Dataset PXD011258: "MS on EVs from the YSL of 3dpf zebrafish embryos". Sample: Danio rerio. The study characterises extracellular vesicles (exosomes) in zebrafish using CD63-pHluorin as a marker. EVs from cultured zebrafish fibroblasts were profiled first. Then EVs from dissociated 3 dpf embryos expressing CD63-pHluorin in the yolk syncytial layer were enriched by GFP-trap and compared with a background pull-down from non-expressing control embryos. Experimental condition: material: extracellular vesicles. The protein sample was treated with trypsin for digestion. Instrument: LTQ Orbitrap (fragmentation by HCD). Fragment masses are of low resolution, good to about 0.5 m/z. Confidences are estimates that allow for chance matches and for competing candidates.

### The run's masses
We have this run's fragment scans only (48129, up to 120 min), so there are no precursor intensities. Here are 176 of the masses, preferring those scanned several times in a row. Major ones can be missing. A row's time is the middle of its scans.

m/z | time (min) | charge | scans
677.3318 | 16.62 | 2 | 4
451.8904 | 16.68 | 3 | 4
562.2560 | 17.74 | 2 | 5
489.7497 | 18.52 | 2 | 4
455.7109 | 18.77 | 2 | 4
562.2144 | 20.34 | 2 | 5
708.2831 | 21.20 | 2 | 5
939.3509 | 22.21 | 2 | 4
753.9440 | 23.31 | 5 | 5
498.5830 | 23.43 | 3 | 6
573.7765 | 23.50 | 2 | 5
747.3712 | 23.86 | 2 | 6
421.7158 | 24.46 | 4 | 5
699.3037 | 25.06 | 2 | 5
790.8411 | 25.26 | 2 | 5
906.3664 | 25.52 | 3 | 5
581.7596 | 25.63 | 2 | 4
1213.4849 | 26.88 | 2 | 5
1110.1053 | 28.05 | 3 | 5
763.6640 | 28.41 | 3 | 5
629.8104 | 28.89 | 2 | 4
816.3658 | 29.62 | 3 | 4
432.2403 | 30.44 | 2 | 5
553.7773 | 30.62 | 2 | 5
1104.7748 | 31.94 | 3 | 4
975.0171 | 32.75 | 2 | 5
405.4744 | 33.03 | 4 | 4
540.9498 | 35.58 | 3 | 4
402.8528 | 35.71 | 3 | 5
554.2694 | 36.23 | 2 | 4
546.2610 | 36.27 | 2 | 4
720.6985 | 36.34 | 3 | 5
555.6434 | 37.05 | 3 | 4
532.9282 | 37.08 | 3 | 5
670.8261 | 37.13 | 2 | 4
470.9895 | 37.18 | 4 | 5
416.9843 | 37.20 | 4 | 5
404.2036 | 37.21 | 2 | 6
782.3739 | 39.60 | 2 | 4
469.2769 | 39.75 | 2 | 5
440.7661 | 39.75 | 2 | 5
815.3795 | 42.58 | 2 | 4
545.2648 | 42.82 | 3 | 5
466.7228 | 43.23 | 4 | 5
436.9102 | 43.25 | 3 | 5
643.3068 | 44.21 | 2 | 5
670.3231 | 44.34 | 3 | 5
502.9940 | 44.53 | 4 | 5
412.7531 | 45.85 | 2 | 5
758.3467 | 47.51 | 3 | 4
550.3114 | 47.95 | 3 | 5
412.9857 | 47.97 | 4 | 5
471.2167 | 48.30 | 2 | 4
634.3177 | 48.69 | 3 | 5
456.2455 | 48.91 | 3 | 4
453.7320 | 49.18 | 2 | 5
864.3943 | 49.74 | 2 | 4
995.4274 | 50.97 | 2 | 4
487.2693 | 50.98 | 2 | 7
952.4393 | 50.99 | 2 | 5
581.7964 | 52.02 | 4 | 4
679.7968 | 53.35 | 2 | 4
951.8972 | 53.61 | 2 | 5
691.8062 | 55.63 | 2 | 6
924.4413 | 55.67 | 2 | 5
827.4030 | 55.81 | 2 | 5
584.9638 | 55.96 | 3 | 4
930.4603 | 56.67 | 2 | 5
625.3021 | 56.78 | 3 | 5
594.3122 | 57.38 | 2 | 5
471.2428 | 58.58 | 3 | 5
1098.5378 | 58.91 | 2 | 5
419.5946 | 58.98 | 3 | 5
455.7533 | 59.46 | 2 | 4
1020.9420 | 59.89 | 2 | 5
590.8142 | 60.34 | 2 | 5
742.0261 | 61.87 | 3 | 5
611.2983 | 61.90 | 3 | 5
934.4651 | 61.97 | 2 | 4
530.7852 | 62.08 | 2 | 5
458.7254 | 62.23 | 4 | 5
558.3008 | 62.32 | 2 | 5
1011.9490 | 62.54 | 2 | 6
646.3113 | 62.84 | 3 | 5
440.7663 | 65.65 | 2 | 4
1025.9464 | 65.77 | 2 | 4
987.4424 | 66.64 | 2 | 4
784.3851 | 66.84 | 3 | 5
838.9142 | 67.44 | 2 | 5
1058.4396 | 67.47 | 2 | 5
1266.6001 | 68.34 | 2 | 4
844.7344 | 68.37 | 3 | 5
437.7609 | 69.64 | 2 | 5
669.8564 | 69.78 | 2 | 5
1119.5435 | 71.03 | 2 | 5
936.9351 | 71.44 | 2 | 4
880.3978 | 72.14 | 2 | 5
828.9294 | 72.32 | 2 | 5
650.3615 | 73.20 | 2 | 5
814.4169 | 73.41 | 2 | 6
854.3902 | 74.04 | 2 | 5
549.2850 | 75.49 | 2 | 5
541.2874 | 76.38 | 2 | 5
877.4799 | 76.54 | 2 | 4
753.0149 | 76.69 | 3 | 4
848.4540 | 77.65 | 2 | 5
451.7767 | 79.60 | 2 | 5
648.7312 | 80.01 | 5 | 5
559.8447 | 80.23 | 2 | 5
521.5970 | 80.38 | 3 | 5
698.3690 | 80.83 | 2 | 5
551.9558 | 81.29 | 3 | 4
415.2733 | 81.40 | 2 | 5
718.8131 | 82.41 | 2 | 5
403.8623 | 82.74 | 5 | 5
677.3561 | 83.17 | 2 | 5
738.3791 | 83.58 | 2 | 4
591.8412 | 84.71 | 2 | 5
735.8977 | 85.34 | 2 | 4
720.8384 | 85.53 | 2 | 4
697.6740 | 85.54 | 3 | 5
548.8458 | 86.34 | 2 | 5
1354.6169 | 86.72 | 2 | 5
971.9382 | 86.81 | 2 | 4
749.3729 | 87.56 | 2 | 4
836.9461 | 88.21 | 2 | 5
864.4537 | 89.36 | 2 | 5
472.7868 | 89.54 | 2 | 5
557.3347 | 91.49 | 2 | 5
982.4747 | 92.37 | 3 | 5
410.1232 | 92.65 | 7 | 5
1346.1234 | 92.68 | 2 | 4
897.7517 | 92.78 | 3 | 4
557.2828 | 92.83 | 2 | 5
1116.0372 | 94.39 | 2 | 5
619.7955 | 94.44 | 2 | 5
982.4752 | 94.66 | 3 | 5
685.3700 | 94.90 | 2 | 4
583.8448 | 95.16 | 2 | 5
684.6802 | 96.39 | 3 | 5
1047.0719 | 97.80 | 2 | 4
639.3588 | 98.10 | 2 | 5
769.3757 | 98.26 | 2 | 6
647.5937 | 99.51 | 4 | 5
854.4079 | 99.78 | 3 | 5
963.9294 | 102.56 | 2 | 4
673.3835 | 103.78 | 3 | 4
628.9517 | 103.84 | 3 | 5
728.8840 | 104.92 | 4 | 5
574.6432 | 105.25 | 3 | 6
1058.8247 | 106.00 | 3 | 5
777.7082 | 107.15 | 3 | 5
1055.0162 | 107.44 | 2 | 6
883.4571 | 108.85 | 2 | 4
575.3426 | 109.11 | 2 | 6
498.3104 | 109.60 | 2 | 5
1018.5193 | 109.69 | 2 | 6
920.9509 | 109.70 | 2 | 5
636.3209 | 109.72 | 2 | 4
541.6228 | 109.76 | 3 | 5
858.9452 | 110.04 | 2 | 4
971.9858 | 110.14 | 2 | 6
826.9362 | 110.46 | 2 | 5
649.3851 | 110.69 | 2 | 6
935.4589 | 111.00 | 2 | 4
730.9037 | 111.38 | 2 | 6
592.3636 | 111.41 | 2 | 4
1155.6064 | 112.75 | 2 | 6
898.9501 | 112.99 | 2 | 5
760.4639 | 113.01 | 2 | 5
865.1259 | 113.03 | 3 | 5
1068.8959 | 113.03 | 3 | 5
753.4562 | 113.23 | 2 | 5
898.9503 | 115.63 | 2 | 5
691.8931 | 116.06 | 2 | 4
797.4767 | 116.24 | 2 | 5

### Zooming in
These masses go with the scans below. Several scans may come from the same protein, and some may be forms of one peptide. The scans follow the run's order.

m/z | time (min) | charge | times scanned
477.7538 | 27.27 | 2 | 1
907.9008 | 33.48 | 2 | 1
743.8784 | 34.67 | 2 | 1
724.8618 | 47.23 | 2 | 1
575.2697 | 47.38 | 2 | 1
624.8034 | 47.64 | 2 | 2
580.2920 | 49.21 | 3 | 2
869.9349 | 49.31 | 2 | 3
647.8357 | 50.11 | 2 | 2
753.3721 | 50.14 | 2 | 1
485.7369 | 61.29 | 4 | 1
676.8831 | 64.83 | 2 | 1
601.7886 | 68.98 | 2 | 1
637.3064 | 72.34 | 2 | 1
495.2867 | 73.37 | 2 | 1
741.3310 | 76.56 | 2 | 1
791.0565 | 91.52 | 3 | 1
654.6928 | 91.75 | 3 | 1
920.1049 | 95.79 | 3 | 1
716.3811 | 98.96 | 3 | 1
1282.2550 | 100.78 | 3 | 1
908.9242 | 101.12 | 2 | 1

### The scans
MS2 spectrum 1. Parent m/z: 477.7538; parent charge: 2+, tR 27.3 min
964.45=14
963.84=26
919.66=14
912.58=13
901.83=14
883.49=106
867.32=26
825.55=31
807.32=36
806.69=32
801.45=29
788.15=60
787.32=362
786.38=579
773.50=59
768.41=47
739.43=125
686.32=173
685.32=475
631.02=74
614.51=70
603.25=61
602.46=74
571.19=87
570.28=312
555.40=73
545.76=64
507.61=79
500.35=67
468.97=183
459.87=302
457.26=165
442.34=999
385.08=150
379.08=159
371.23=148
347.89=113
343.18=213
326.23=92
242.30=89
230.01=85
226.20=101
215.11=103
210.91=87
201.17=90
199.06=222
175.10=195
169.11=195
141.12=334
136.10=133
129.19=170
Identified fragments:
y1 +R	175.10
y3 +PA	343.18
y4 +N	457.26
y5 +L	570.28
y6 +D	685.32
y7 +T	786.38
y8 +P	883.49
y8++	442.34
b2 +AP	169.11
b4 +TD	385.08
y3-NH3	326.23
y7-H2O	768.41
a2	141.12
p-H2O++	468.97
y5 13C	571.19
y6 13C	686.32
y7 13C	787.32
Likeliest peptide: APTDLNPAR (0.99)

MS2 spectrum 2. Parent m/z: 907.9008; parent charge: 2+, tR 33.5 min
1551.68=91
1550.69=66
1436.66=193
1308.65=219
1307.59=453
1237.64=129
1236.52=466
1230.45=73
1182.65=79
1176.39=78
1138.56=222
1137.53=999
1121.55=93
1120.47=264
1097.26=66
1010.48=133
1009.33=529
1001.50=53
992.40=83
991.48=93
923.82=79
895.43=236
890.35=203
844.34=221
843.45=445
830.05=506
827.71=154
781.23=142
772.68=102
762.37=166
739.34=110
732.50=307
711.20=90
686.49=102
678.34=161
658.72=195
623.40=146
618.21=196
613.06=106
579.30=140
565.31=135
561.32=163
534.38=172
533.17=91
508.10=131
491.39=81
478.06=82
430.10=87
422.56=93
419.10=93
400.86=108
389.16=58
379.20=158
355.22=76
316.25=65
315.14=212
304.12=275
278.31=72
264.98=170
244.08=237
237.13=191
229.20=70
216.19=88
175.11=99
Identified fragments:
y1 +R	175.11
y2 +E	304.12
y3 +D	419.10
y5 +AQ	618.21
y6 +N	732.50
y7 +Y	895.43
y8 +N	1009.33
y9 +Q	1137.53
y10 +V	1236.52
y11 +A	1307.59
y12 +E	1436.66
y13 +N	1550.69
b2 +TY	264.98
b3 +N	379.20
b4 +E	508.10
b5 +A	579.30
b6 +V	678.34
y8-H2O	991.48
y9-NH3	1120.47
b5-H2O	561.32
a2	237.13
y8 13C	1010.48
y9-NH3 13C	1121.55
y9 13C	1138.56
y10 13C	1237.64
y11 13C	1308.65
Likeliest peptide: TYNEAVQNYNAQDER (0.99)

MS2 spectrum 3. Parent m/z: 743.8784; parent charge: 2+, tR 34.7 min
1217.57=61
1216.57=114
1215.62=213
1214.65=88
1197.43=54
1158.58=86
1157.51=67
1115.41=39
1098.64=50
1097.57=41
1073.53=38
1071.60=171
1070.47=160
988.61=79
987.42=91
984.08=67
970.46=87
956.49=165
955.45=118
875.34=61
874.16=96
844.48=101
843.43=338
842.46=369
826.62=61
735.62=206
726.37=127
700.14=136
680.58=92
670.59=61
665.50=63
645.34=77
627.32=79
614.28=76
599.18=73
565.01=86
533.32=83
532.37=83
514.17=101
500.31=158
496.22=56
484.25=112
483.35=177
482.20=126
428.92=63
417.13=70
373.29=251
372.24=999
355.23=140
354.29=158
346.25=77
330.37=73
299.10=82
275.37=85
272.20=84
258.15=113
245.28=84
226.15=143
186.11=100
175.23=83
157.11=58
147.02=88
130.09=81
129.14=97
Identified fragments:
y1 +K	147.02
y3 +PQ	372.24
y4 +Q	500.31
y7 +TQI	842.46
y8 +I	955.45
y9 +D	1070.47
y10 +S	1157.51
y11 +G	1214.65
b3 +AGG	186.11
b6 +SGS	417.13
b8 +DI	645.34
b11 +TQI	987.42
b12 +Q	1115.41
y2-NH3	258.15
y3-H2O	354.29
y4-H2O	482.20
y4-NH3	483.35
b7-H2O	514.17
b8-H2O	627.32
b11-NH3	970.46
b12-H2O	1097.57
b12-NH3	1098.64
b2 or y1-H2O	129.14
y3 13C	373.29
Likeliest peptide: AGGSGSDITQIQPQK (0.99)

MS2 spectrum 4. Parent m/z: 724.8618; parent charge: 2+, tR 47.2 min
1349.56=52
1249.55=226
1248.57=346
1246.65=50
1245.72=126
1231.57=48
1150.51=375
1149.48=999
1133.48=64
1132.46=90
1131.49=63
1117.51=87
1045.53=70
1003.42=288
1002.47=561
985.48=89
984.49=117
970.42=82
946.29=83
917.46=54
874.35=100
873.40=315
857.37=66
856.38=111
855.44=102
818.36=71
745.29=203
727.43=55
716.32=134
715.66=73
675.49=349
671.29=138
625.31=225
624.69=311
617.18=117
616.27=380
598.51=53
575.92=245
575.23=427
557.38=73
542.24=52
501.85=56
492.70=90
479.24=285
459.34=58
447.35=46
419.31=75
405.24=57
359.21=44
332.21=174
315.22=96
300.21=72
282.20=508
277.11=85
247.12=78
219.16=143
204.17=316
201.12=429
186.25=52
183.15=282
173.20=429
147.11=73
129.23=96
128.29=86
Identified fragments:
y1 +K	147.11
y2 +G	204.17
y3 +Q	332.21
y4 +F	479.24
y5 +H	616.27
y6 +E	745.29
y7 +Q	873.40
y8 +E	1002.47
y8++	501.85
y9 +F	1149.48
y9++	575.23
y10 +V	1248.57
y10++	624.69
y11 +T	1349.56
y11++	675.49
b2 +VT	201.12
b3 +V	300.21
b4 +F	447.35
b8	970.42
b9 +F	1117.51
b10 +Q	1245.72
y2-H2O	186.25
y3-NH3	315.22
y6-H2O	727.43
y7-H2O	855.44
y7-NH3	856.38
y8-H2O	984.49
y8-H2O++	492.70
y9-H2O	1131.49
y9-NH3	1132.46
y10-NH3	1231.57
b2-H2O	183.15
b3-H2O	282.20
a2	173.20
a4	419.31
y5 13C	617.18
y7-NH3 13C	857.37
y7 13C	874.35
y8-H2O 13C	985.48
y8 13C	1003.42
y9-NH3 13C	1133.48
y9 13C	1150.51
b10 13C	1246.65
y10 13C	1249.55
Likeliest peptide: VTVFEQEHFQGK (0.99)

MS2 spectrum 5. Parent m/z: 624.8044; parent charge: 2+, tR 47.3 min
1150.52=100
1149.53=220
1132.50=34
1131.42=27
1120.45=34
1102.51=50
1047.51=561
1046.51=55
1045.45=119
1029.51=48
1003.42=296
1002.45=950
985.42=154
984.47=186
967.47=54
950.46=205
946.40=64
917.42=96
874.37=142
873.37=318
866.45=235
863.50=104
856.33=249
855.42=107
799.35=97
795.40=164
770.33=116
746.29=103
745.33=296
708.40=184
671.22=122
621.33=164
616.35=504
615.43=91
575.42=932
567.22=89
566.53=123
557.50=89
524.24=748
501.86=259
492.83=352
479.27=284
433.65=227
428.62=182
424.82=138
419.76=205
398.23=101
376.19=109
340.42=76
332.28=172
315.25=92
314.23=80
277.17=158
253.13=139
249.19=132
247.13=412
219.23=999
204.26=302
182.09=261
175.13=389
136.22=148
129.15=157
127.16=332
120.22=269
Compared with scan 4, the neutral mass is about 200.11 Da lighter. Recurring here: scan 4's y4, y5, y6, y7, y8, y8++, y9 and y9++. Shifted by that mass: scan 4's b4 to 247.13 (b2 here), b8 to 770.33 (b6 here), b9 to 917.42 (b7 here), b10 to 1045.45 (b8 here).
Identified fragments:
y2 +GK	204.26
y3 +Q	332.28
y4 +F	479.27
y5 +H	616.35
y6 +E	745.33
y7 +Q	873.37
y8 +E	1002.45
y8++	501.86
y9 +F	1149.53
y9++	575.42
b2 +VF	247.13
b3 +E	376.19
b6 +QEH	770.33
b7 +F	917.42
b8 +Q	1045.45
b9 +G	1102.51
y1-H2O	129.15
y3-H2O	314.23
y3-NH3	315.25
y7-H2O	855.42
y8-H2O	984.47
y8-H2O++	492.83
y9-H2O	1131.42
y9-NH3	1132.50
a2	219.23
immonium F	120.22
y6 13C	746.29
y7 13C	874.37
y8 13C	1003.42
b8 13C	1046.51
y9 13C	1150.52
Likeliest peptide: VFEQEHFQGK (0.99)

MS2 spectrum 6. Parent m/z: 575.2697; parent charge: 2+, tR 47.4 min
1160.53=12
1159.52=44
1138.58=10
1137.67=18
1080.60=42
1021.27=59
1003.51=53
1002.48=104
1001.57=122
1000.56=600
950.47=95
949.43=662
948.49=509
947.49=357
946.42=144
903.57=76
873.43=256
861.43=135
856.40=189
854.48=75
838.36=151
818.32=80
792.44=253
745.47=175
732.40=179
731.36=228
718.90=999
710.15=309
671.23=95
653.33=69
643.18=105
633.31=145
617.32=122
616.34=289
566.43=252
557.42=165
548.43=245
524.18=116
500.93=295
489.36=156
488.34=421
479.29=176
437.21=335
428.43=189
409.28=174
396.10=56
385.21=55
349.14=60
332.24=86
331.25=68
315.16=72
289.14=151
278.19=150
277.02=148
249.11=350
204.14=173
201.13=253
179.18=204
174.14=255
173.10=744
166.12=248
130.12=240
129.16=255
Against scan 5, the neutral mass is about 99.07 Da lighter. The peaks in common include scan 5's y2, y3, y4, y5, y6 and y7. Shifted by that mass: scan 5's b3 to 277.02 (b2 here), b6 to 671.23 (b5 here), b7 to 818.32 (b6 here), b8 to 946.42 (b7 here).
Identified fragments:
y2 +GK	204.14
y3 +Q	332.24
y4 +F	479.29
y5 +H	616.34
y6 +E	745.47
y7 +Q	873.43
y7++	437.21
b2 +FE	277.02
b5 +QEH	671.23
b6 +F	818.32
b7 +Q	946.42
y1-H2O	129.16
y3-NH3	315.16
y7-NH3	856.40
b5-H2O	653.33
a2	249.11
p-H2O++	566.43
y5 13C	617.32
Likeliest peptide: FEQEHFQGK (0.99)

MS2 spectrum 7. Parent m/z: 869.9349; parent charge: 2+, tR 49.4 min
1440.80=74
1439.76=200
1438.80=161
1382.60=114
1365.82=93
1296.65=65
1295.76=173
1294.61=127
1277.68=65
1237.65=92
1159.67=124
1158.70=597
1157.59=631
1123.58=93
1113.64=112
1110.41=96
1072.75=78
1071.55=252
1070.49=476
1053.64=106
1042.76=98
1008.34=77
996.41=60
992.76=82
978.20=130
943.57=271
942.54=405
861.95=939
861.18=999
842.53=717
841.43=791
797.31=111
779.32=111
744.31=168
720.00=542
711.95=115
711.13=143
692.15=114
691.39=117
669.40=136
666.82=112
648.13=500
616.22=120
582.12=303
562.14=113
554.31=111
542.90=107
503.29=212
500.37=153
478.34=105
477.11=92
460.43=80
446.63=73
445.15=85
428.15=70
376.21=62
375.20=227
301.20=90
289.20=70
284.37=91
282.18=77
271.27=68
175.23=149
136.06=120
Identified fragments:
y1 +R	175.23
y3 +SI	375.20
y4 +Q	503.29
y5 +I	616.22
y6 +Q	744.31
y7 +P	841.43
y8 +T	942.54
y9 +Q	1070.49
y10 +S	1157.59
y11 +H	1294.61
y11++	648.13
y12++ +S	691.39
y13 +G	1438.80
y13++	720.00
b2 +NW	301.20
b4 +GS	445.15
b5 +H	582.12
b6 +S	669.40
b7 +Q	797.31
b10 +TPQ	1123.58
y2-NH3	271.27
y11-NH3	1277.68
b4-NH3	428.15
b7-H2O	779.32
a5	554.31
p-H2O++	861.18
y3 13C	376.21
y8 13C	943.57
y9 13C	1071.55
Likeliest peptide: NWGSHSQTPQIQSIR (0.99)

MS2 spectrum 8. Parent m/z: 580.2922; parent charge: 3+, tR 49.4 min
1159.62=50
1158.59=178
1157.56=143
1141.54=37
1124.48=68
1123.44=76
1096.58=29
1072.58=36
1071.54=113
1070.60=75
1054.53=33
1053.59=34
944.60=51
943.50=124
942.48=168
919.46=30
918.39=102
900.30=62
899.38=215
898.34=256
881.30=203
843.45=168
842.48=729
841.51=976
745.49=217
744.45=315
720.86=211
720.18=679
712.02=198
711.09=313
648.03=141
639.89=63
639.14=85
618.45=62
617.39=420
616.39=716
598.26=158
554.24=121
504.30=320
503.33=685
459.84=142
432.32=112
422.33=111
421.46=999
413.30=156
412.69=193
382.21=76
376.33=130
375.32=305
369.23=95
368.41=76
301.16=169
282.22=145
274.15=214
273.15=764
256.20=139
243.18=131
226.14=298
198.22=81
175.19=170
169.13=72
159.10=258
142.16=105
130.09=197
The same neutral mass as scan 7, at another charge and at about the same time. The peaks in common include that scan's y5, y6, y7, y8, y9, y10, y11++ and y13++.
Identified fragments:
y1 +R	175.19
y3 +SI	375.32
y4 +Q	503.33
y5 +I	616.39
y6 +Q	744.45
y7 +P	841.51
y7++	421.46
y8 +T	942.48
y9 +Q	1070.60
y10 +S	1157.56
y11++ +H	648.03
y11+++	432.32
y13++ +GS	720.18
b2 +NW	301.16
b8	898.34
b10 +PQ	1123.44
y9-NH3	1053.59
a2	273.15
immonium W	159.10
y8 13C	943.50
b10 13C	1124.48
Likeliest peptide: NWGSHSQTPQIQSIR (0.99)

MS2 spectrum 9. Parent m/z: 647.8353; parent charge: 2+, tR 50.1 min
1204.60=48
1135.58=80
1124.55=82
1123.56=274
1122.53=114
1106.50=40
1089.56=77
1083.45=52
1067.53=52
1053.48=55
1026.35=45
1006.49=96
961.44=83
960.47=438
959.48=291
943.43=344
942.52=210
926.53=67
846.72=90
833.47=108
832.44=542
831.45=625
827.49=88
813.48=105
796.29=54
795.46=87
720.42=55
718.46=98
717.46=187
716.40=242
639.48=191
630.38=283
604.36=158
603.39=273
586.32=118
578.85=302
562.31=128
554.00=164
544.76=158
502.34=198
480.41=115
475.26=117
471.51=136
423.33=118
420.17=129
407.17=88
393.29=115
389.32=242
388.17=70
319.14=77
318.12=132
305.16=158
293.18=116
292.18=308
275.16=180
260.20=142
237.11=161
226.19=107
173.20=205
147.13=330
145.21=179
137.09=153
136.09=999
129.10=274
Identified fragments:
y1 +K	147.13
y2 +I	260.20
y4 +NT	475.26
y5 +Q	603.39
y6 +I	716.40
y7 +D	831.45
y8 +Q	959.48
y8++	480.41
y9 +Y	1122.53
b2 +AT	173.20
y1-H2O	129.10
y5-NH3	586.32
y7-H2O	813.48
y8-NH3	942.52
b3-H2O	318.12
a2	145.21
immonium Y	136.09
Likeliest peptide: ATYQDIQNTIK (0.99)

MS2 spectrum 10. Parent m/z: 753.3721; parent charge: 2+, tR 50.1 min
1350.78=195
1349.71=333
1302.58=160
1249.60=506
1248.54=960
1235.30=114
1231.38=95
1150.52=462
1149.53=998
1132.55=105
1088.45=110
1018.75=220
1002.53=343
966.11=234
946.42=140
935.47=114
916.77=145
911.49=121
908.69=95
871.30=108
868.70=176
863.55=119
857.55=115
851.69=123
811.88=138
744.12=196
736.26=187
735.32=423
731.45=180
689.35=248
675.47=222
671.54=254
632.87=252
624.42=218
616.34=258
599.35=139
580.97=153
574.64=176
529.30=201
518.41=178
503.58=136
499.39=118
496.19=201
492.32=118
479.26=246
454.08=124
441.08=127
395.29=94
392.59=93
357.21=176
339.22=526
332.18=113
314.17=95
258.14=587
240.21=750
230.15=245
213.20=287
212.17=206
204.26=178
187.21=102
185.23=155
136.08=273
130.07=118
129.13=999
Compared with scan 4, this peptide measures about 57.02 Da heavier. Shared peaks include scan 4's y3, y4, y5, y8, y9, y10, y11 and y11++. Shifted by that mass: that scan's b2 to 258.14, b3 to 357.21, b10 to 1302.58.
Identified fragments:
y2 +GK	204.26
y3 +Q	332.18
y4 +F	479.26
y5 +H	616.34
y8 +EQE	1002.53
y9 +F	1149.53
y10 +V	1248.54
y11 +T	1349.71
y11++	675.47
b2 +[Carbamidomethyl]-VT	258.14
b3 +V	357.21
b10	1302.58
y3-H2O	314.17
y5-NH3	599.35
b2-H2O	240.21
b3-H2O	339.22
a1	129.13
a2	230.15
y9 13C	1150.52
y10 13C	1249.60
y11 13C	1350.78
Likeliest peptide: [Carbamidomethyl]-VTVFEQEHFQGK (0.70)

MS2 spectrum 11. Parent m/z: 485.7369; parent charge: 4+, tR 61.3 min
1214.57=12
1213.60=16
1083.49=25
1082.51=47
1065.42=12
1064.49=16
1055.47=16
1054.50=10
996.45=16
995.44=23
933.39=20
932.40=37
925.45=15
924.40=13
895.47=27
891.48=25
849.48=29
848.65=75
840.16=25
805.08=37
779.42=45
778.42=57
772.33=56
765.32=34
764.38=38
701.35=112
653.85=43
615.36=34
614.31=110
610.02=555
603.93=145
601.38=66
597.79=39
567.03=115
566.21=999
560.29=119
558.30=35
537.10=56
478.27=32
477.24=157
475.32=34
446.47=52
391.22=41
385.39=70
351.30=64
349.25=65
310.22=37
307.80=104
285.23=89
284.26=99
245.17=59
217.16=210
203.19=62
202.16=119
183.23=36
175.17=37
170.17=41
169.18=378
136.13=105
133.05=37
Identified fragments:
y1 +R	175.17
y3 +SS	349.25
y4 +Q	477.24
y5 +H	614.31
y5++	307.80
y6 +S	701.35
y6++	351.30
y7 +A	772.33
y8 +C[Carbamidomethyl]	932.40
y13++	805.08
y14++ +S	848.65
y14+++	566.21
y15+++ +M	610.02
a2	217.16
b14+++ or y14-H2O+++	560.29
y15-H2O+++ or y15-NH3+++	603.93
immonium Y	136.13
y4 13C	478.27
y5 13C	615.36
y8 13C	933.39
Likeliest peptide: LMSFRPIYC[Carbamidomethyl]ASHQSSR (0.99)

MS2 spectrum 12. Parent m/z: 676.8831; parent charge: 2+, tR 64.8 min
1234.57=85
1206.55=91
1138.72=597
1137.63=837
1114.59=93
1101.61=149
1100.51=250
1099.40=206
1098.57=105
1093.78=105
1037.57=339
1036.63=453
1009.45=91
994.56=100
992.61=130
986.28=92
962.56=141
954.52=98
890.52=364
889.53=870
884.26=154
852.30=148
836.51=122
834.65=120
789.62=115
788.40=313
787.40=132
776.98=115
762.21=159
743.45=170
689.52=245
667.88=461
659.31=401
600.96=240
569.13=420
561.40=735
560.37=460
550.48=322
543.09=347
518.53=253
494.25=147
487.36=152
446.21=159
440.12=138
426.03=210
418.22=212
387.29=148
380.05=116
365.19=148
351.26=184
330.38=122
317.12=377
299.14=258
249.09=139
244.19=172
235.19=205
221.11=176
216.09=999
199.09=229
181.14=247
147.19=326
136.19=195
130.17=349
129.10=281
Identified fragments:
y1 +K	147.19
y3 +GF	351.26
y5 +PI	561.40
y6 +K	689.52
y7 +V	788.40
y8 +T	889.53
y9 +F	1036.63
y10 +T	1137.63
b2 +SQ	216.09
b3 +T	317.12
b11	1206.55
y1-H2O	129.10
b2-NH3	199.09
b3-H2O	299.14
b4-H2O	446.21
p-H2O++	667.88
y8 13C	890.52
y9 13C	1037.57
y10 13C	1138.72
Likeliest peptide: SQTFTVKPIGFK (0.99)

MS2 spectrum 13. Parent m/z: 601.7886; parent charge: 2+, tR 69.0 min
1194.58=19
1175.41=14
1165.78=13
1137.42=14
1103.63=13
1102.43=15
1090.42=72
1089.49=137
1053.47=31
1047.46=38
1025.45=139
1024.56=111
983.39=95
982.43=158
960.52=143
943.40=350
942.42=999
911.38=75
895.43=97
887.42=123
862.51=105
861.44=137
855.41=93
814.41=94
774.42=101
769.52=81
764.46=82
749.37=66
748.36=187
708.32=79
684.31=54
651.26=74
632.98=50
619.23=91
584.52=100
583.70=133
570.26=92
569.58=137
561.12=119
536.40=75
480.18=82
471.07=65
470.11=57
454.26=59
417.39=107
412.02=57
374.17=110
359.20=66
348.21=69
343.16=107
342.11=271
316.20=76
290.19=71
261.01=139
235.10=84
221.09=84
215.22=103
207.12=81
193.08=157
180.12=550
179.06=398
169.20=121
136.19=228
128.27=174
Identified fragments:
y1 +C[Carbamidomethyl]	179.06
y2 +Y	342.11
y5 +RPI	708.32
y6 +F	855.41
y7 +S	942.42
y8 +M[Oxidation]	1089.49
b2 +LM[Oxidation]	261.01
b3 +S	348.21
b5 +FR	651.26
b6 +P	748.36
b7 +I	861.44
b8 +Y	1024.56
y8-H2O++	536.40
immonium Y	136.19
b6 13C	749.37
y7 13C	943.40
y8 13C	1090.42
Likeliest peptide: LM[Oxidation]SFRPIYC[Carbamidomethyl] (0.99)

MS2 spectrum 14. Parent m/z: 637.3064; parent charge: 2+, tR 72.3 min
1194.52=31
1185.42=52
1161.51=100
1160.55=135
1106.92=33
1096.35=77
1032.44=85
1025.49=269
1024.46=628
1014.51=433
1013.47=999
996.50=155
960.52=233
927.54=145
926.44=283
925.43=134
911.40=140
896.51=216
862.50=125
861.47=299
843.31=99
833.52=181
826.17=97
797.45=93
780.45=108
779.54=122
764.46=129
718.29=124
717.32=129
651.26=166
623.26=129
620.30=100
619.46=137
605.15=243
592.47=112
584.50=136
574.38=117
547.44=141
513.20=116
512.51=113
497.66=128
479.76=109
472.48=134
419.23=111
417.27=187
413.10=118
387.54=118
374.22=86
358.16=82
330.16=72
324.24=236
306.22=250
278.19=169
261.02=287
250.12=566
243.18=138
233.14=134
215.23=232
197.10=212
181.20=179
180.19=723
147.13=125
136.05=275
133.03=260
Relative to scan 13, this peptide measures about 71.04 Da heavier. Recurring here: that scan's b2, b5, b7 and b8. Moved by the same mass: scan 13's y1 to 250.12 (y2 here), y2 to 413.10 (y3 here), y5 to 779.54 (y6 here), y6 to 926.44 (y7 here), y7 to 1013.47 (y8 here).
Identified fragments:
y2 +C[Carbamidomethyl]A	250.12
y3 +Y	413.10
y5 +PI	623.26
y6 +R	779.54
y7 +F	926.44
y8 +S	1013.47
y9 +M[Oxidation]	1160.55
b2 +LM[Oxidation]	261.02
b5 +SFR	651.26
b7 +PI	861.47
b8 +Y	1024.46
b2-H2O	243.18
b3-H2O	330.16
b7-H2O	843.31
a2	233.14
y8-NH3 or a8	996.50
immonium Y	136.05
b7 13C	862.50
y7 13C	927.54
y8 13C	1014.51
b8 13C	1025.49
y9 13C	1161.51
Likeliest peptide: LM[Oxidation]SFRPIYC[Carbamidomethyl]A (0.99)

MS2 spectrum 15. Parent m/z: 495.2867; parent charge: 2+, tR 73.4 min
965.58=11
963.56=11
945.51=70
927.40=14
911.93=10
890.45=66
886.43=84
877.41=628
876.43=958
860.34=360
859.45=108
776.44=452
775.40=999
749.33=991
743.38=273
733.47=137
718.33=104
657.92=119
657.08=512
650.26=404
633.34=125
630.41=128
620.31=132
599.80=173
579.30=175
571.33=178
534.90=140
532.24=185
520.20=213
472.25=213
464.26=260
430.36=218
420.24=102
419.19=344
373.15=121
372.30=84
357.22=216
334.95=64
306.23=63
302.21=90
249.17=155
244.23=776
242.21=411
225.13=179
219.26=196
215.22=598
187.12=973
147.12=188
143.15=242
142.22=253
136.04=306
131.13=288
Identified fragments:
y1 +K	147.12
y3 +IP	357.22
y4 +D	472.25
y5 +V	571.33
y6 +F	718.33
y7 +G	775.40
y8 +T	876.43
b2 +IT	215.22
b4 +GF	419.19
b6 +VD	633.34
y8-NH3	859.45
a2	187.12
y2 or a3	244.23
b4 13C	420.24
y7 13C	776.44
y8 13C	877.41
Likeliest peptide: ITGFVDIPK (0.99)

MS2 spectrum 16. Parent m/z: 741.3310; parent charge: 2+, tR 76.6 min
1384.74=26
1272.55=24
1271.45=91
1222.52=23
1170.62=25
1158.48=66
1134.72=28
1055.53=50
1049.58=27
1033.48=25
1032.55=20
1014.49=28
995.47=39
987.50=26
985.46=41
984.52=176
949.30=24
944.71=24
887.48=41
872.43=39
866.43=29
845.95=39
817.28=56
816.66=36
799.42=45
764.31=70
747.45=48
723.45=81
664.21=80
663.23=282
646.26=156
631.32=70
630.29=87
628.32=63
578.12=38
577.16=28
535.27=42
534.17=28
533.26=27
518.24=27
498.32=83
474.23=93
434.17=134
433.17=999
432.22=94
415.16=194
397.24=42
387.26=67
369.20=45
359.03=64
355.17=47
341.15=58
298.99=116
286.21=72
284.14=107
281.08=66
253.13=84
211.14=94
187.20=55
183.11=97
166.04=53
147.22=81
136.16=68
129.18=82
Identified fragments: -
Likeliest peptide: no peptide assigned

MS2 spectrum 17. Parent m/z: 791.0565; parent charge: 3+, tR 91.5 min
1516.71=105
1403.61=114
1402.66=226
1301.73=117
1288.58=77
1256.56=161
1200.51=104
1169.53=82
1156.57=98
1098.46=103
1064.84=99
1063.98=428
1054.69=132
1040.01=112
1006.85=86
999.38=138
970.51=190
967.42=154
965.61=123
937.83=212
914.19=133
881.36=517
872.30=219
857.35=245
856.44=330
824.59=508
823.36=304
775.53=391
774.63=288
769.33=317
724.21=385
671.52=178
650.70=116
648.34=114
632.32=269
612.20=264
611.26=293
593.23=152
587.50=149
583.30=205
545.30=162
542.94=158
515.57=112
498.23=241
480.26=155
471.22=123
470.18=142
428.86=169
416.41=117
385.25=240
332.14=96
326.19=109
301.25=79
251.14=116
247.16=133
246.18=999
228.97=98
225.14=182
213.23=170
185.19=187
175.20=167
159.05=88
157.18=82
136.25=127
Identified fragments:
y1 +R	175.20
y2 +A	246.18
y5 +ALD	545.30
y6 +S	632.32
y7 +H	769.33
y7++	385.25
y8 +S	856.44
y10++ +DI	542.94
y12++ +TD	650.70
y15++ +VFT	824.59
y16++ +L	881.36
y17++ +L	937.83
b5	498.23
b6 +L	611.26
b7 +L	724.21
b8 +V	823.36
b9 +F	970.51
b13	1402.66
b17++	914.19
b20++ +ALD	1063.98
y1-H2O	157.18
b5-H2O	480.26
b6-H2O	593.23
b20-H2O++	1054.69
a5	470.18
a6	583.30
b13 13C	1403.61
Likeliest peptide: SDASHLLVFTTDDISHSALDAR (0.99)

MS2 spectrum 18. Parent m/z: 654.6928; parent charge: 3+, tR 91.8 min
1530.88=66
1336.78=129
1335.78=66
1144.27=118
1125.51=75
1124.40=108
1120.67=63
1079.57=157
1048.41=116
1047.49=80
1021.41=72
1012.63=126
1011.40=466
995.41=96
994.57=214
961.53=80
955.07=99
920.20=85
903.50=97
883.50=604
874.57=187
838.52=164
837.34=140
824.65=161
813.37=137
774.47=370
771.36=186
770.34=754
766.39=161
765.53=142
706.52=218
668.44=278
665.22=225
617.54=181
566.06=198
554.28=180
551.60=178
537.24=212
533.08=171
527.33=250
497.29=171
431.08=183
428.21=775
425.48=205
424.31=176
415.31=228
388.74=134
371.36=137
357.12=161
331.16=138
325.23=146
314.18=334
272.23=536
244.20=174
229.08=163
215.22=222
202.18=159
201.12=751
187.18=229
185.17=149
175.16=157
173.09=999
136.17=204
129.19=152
Identified fragments:
y1 +R	175.16
y2 +P	272.23
y3 +V	371.36
y4 +G	428.21
y5 +V	527.33
y7 +DQ	770.34
y8 +I	883.50
y9 +Q	1011.40
y12 +PNL	1335.78
y12++	668.44
y14++ +PD	774.47
b2 +TV	201.12
b3 +I	314.18
b4 +T	415.31
b8	838.52
b10 +LQ	1079.57
y9-NH3	994.57
y9-H2O++	497.29
y14-NH3	1530.88
y14-H2O++	765.53
a2	173.09
y7 13C	771.36
y9-NH3 13C	995.41
Likeliest peptide: TVITPDPNLQIDQVGVPR (0.99)

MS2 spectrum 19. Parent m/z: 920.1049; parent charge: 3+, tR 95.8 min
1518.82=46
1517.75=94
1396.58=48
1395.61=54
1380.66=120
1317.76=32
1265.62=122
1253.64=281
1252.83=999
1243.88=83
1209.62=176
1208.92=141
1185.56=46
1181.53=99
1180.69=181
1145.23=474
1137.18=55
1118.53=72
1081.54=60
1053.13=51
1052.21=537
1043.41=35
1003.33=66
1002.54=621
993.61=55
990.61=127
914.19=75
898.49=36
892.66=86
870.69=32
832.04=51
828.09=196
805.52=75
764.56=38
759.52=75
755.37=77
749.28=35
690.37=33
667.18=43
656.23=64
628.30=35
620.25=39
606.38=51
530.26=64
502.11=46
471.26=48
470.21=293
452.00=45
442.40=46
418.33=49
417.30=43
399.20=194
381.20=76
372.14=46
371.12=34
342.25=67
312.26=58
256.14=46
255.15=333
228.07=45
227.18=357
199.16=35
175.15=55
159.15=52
Identified fragments:
y1 +R	175.15
y3 +LE	417.30
y4 +I	530.26
y6 +QF	805.52
y8 +GQ	990.61
y9 +Q	1118.53
y10 +F	1265.62
y11 +D	1380.66
y12 +H	1517.75
y12++	759.52
y13++ +H	828.09
y14++ +E	892.66
y16++ +GY	1002.54
y17++ +V	1052.21
y18++ +W	1145.23
y19++ +A	1180.69
y20++ +G	1208.92
y21++ +S	1252.83
b2 +[Delta:H(2)C(2)]-VE	255.15
b3 +S	342.25
b4 +G	399.20
b5 +A	470.21
b6 +W	656.23
b7 +V	755.37
y16-H2O++	993.61
b4-H2O	381.20
a2	227.18
a6	628.30
immonium W	159.15
b5 13C	471.26
y12 13C	1518.82
Likeliest peptide: [Delta:H(2)C(2)]-VESGAWVGYEHHDFQGQQFILER (0.85)

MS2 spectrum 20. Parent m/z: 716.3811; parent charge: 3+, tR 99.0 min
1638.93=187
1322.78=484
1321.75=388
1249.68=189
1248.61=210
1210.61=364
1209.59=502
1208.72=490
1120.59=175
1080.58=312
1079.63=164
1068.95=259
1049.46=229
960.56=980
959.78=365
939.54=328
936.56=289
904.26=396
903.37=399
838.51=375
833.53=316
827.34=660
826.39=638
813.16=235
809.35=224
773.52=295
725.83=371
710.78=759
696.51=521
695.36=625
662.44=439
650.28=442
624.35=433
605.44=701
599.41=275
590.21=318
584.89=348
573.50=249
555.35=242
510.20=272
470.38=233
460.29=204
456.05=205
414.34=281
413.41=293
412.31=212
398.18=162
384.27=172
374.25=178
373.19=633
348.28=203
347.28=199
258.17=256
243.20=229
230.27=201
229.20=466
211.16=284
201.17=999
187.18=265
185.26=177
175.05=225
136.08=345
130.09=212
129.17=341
Identified fragments:
y1 +R	175.05
y3 +PT	373.19
y3++	187.18
y4 +H	510.20
y5 +N	624.35
y6 +A	695.36
y6++	348.28
y7 +M	826.39
y8 +I	939.54
y8++	470.38
y10++ +EE	599.41
y15++	903.37
y16++ +L	959.78
b2 +DI	229.20
b9	1079.63
b10 +E	1208.72
b11 +I	1321.75
b16++	936.56
y2-H2O	258.17
y7-NH3	809.35
b2-H2O	211.16
a2	201.17
p-H2O+++	710.78
y3 13C	374.25
Likeliest peptide: DILLRPELEEIMANHPTR (0.99)

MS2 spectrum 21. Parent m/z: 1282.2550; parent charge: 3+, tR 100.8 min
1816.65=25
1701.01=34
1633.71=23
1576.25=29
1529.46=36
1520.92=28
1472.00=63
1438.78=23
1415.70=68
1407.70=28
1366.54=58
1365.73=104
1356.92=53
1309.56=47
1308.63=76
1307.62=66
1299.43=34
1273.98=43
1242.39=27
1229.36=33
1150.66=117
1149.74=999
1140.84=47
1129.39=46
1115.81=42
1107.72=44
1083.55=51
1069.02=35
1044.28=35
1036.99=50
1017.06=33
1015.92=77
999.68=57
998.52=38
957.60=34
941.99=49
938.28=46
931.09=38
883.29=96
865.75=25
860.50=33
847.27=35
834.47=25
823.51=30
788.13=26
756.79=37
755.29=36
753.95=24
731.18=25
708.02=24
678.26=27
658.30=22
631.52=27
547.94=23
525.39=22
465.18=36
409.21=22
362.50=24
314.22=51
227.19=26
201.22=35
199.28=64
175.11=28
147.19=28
Identified fragments:
y1 +K	147.19
y3 +YV	409.21
y6 +AFQ	755.29
y7 +Q	883.29
y24++	1365.73
y30++	1701.01
b2 +LI	227.19
b3 +S	314.22
b14	1633.71
a2	199.28
Likeliest peptide: LISMSEQNLVDC[Carbamidomethyl]SRPQGNQGC[Carbamidomethyl]NGGLMDQAFQYVK (0.50) / LISMSEQNLVDC[Carbamidomethyl]SRPQGNQGC[Carbamidomethyl]NGGIMDQAFQYVK (0.50)

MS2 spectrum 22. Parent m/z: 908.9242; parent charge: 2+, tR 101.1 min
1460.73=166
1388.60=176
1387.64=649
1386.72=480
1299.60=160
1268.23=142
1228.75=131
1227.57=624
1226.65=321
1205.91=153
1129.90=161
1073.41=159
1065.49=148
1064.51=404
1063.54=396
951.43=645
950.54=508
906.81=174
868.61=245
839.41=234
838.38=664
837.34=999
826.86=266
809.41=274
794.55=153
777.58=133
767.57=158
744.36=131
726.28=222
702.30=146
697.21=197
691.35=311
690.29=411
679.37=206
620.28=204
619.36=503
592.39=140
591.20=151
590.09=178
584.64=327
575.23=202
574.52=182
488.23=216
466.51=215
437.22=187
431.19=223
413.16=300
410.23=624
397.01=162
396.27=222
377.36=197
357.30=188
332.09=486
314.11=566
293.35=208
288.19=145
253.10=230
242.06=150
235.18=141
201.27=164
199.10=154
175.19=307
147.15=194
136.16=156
Identified fragments:
y1 +K	147.15
y3 +TE	377.36
y5 +NQ	619.36
y6 +A	690.29
y7 +F	837.34
y8 +L	950.54
y9 +L	1063.54
y10 +Y	1226.65
y11 +C[Carbamidomethyl]	1386.72
b3 +DDT	332.09
b4 +V	431.19
b5 +C[Carbamidomethyl]	591.20
y4-NH3	488.23
b3-H2O	314.11
b4-H2O	413.16
a6	726.28
immonium Y	136.16
y5 13C	620.28
y7 13C	838.38
Likeliest peptide: DDTVC[Carbamidomethyl]YLLFANQTEK (0.99)

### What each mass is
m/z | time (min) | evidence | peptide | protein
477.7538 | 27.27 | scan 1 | APTDLNPAR | polr2a
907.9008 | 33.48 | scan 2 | TYNEAVQNYNAQDER | tspan7
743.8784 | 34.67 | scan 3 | AGGSGSDITQIQPQK | itgb3a
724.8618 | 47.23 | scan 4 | VTVFEQEHFQGK | cryba1l1
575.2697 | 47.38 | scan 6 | FEQEHFQGK | cryba1l1
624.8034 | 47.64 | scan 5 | VFEQEHFQGK | cryba1l1
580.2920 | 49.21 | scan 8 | NWGSHSQTPQIQSIR | cryba1l1
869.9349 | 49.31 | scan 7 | NWGSHSQTPQIQSIR | cryba1l1
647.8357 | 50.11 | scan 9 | ATYQDIQNTIK | polr2a
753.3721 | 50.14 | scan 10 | [Carbamidomethyl]-VTVFEQEHFQGK (uncertain) | cryba1l1, if the peptide is right
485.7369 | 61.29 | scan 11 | LMSFRPIYC[Carbamidomethyl]ASHQSSR | cryba1l1
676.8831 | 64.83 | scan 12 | SQTFTVKPIGFK | itgb3a
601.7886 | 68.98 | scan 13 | LM[Oxidation]SFRPIYC[Carbamidomethyl] | cryba1l1
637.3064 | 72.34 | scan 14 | LM[Oxidation]SFRPIYC[Carbamidomethyl]A | cryba1l1
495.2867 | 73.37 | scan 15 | ITGFVDIPK | a variant or close relative of si:dkey-269i1.4
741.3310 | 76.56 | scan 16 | not assigned | -
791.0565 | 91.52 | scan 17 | SDASHLLVFTTDDISHSALDAR | itgb3a
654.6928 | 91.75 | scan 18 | TVITPDPNLQIDQVGVPR | polr2a
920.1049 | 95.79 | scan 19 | [Delta:H(2)C(2)]-VESGAWVGYEHHDFQGQQFILER | cryba1l1
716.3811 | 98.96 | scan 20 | DILLRPELEEIMANHPTR | cyb5r3
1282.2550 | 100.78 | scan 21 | LISMSEQNLVDC[Carbamidomethyl]SRPQGNQGC[Carbamidomethyl]NGGLMDQAFQYVK (I or L uncertain) | si:dkey-269i1.4
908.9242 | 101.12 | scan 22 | DDTVC[Carbamidomethyl]YLLFANQTEK | cyb5r3

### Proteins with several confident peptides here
- Scans 1, 9 and 18: 3 peptides of DNA-directed RNA polymerase subunit (polr2a, A0A0R4IMS9). These scans cover residues 362-379, 694-704 and 997-1005 of its 1965 residues.
- Scans 3, 12 and 17: 3 peptides of Integrin beta (itgb3a, Q3LTM4). These scans cover residues 96-110, 263-284 and 434-445 of its 785 residues.
- Scans 4, 5, 6, 7, 8, 11, 13, 14 and 19: 8 peptides of Crystallin, beta A1, like 1 (cryba1l1, A0A8M1N5I8). These scans cover residues 26-37, 61-83, 103-118 and 190-204 of its 208 residues. Scan 10 may belong here too.
- Scans 15 and 21: 2 peptides of Uncharacterized protein LOC564835 precursor (si:dkey-269i1.4, A0A8M1NEU9) or of its close relatives.
- Scans 20 and 22: 2 peptides of NADH-cytochrome b5 reductase (cyb5r3, Q6NYE6). These scans cover residues 197-229 of its 298 residues.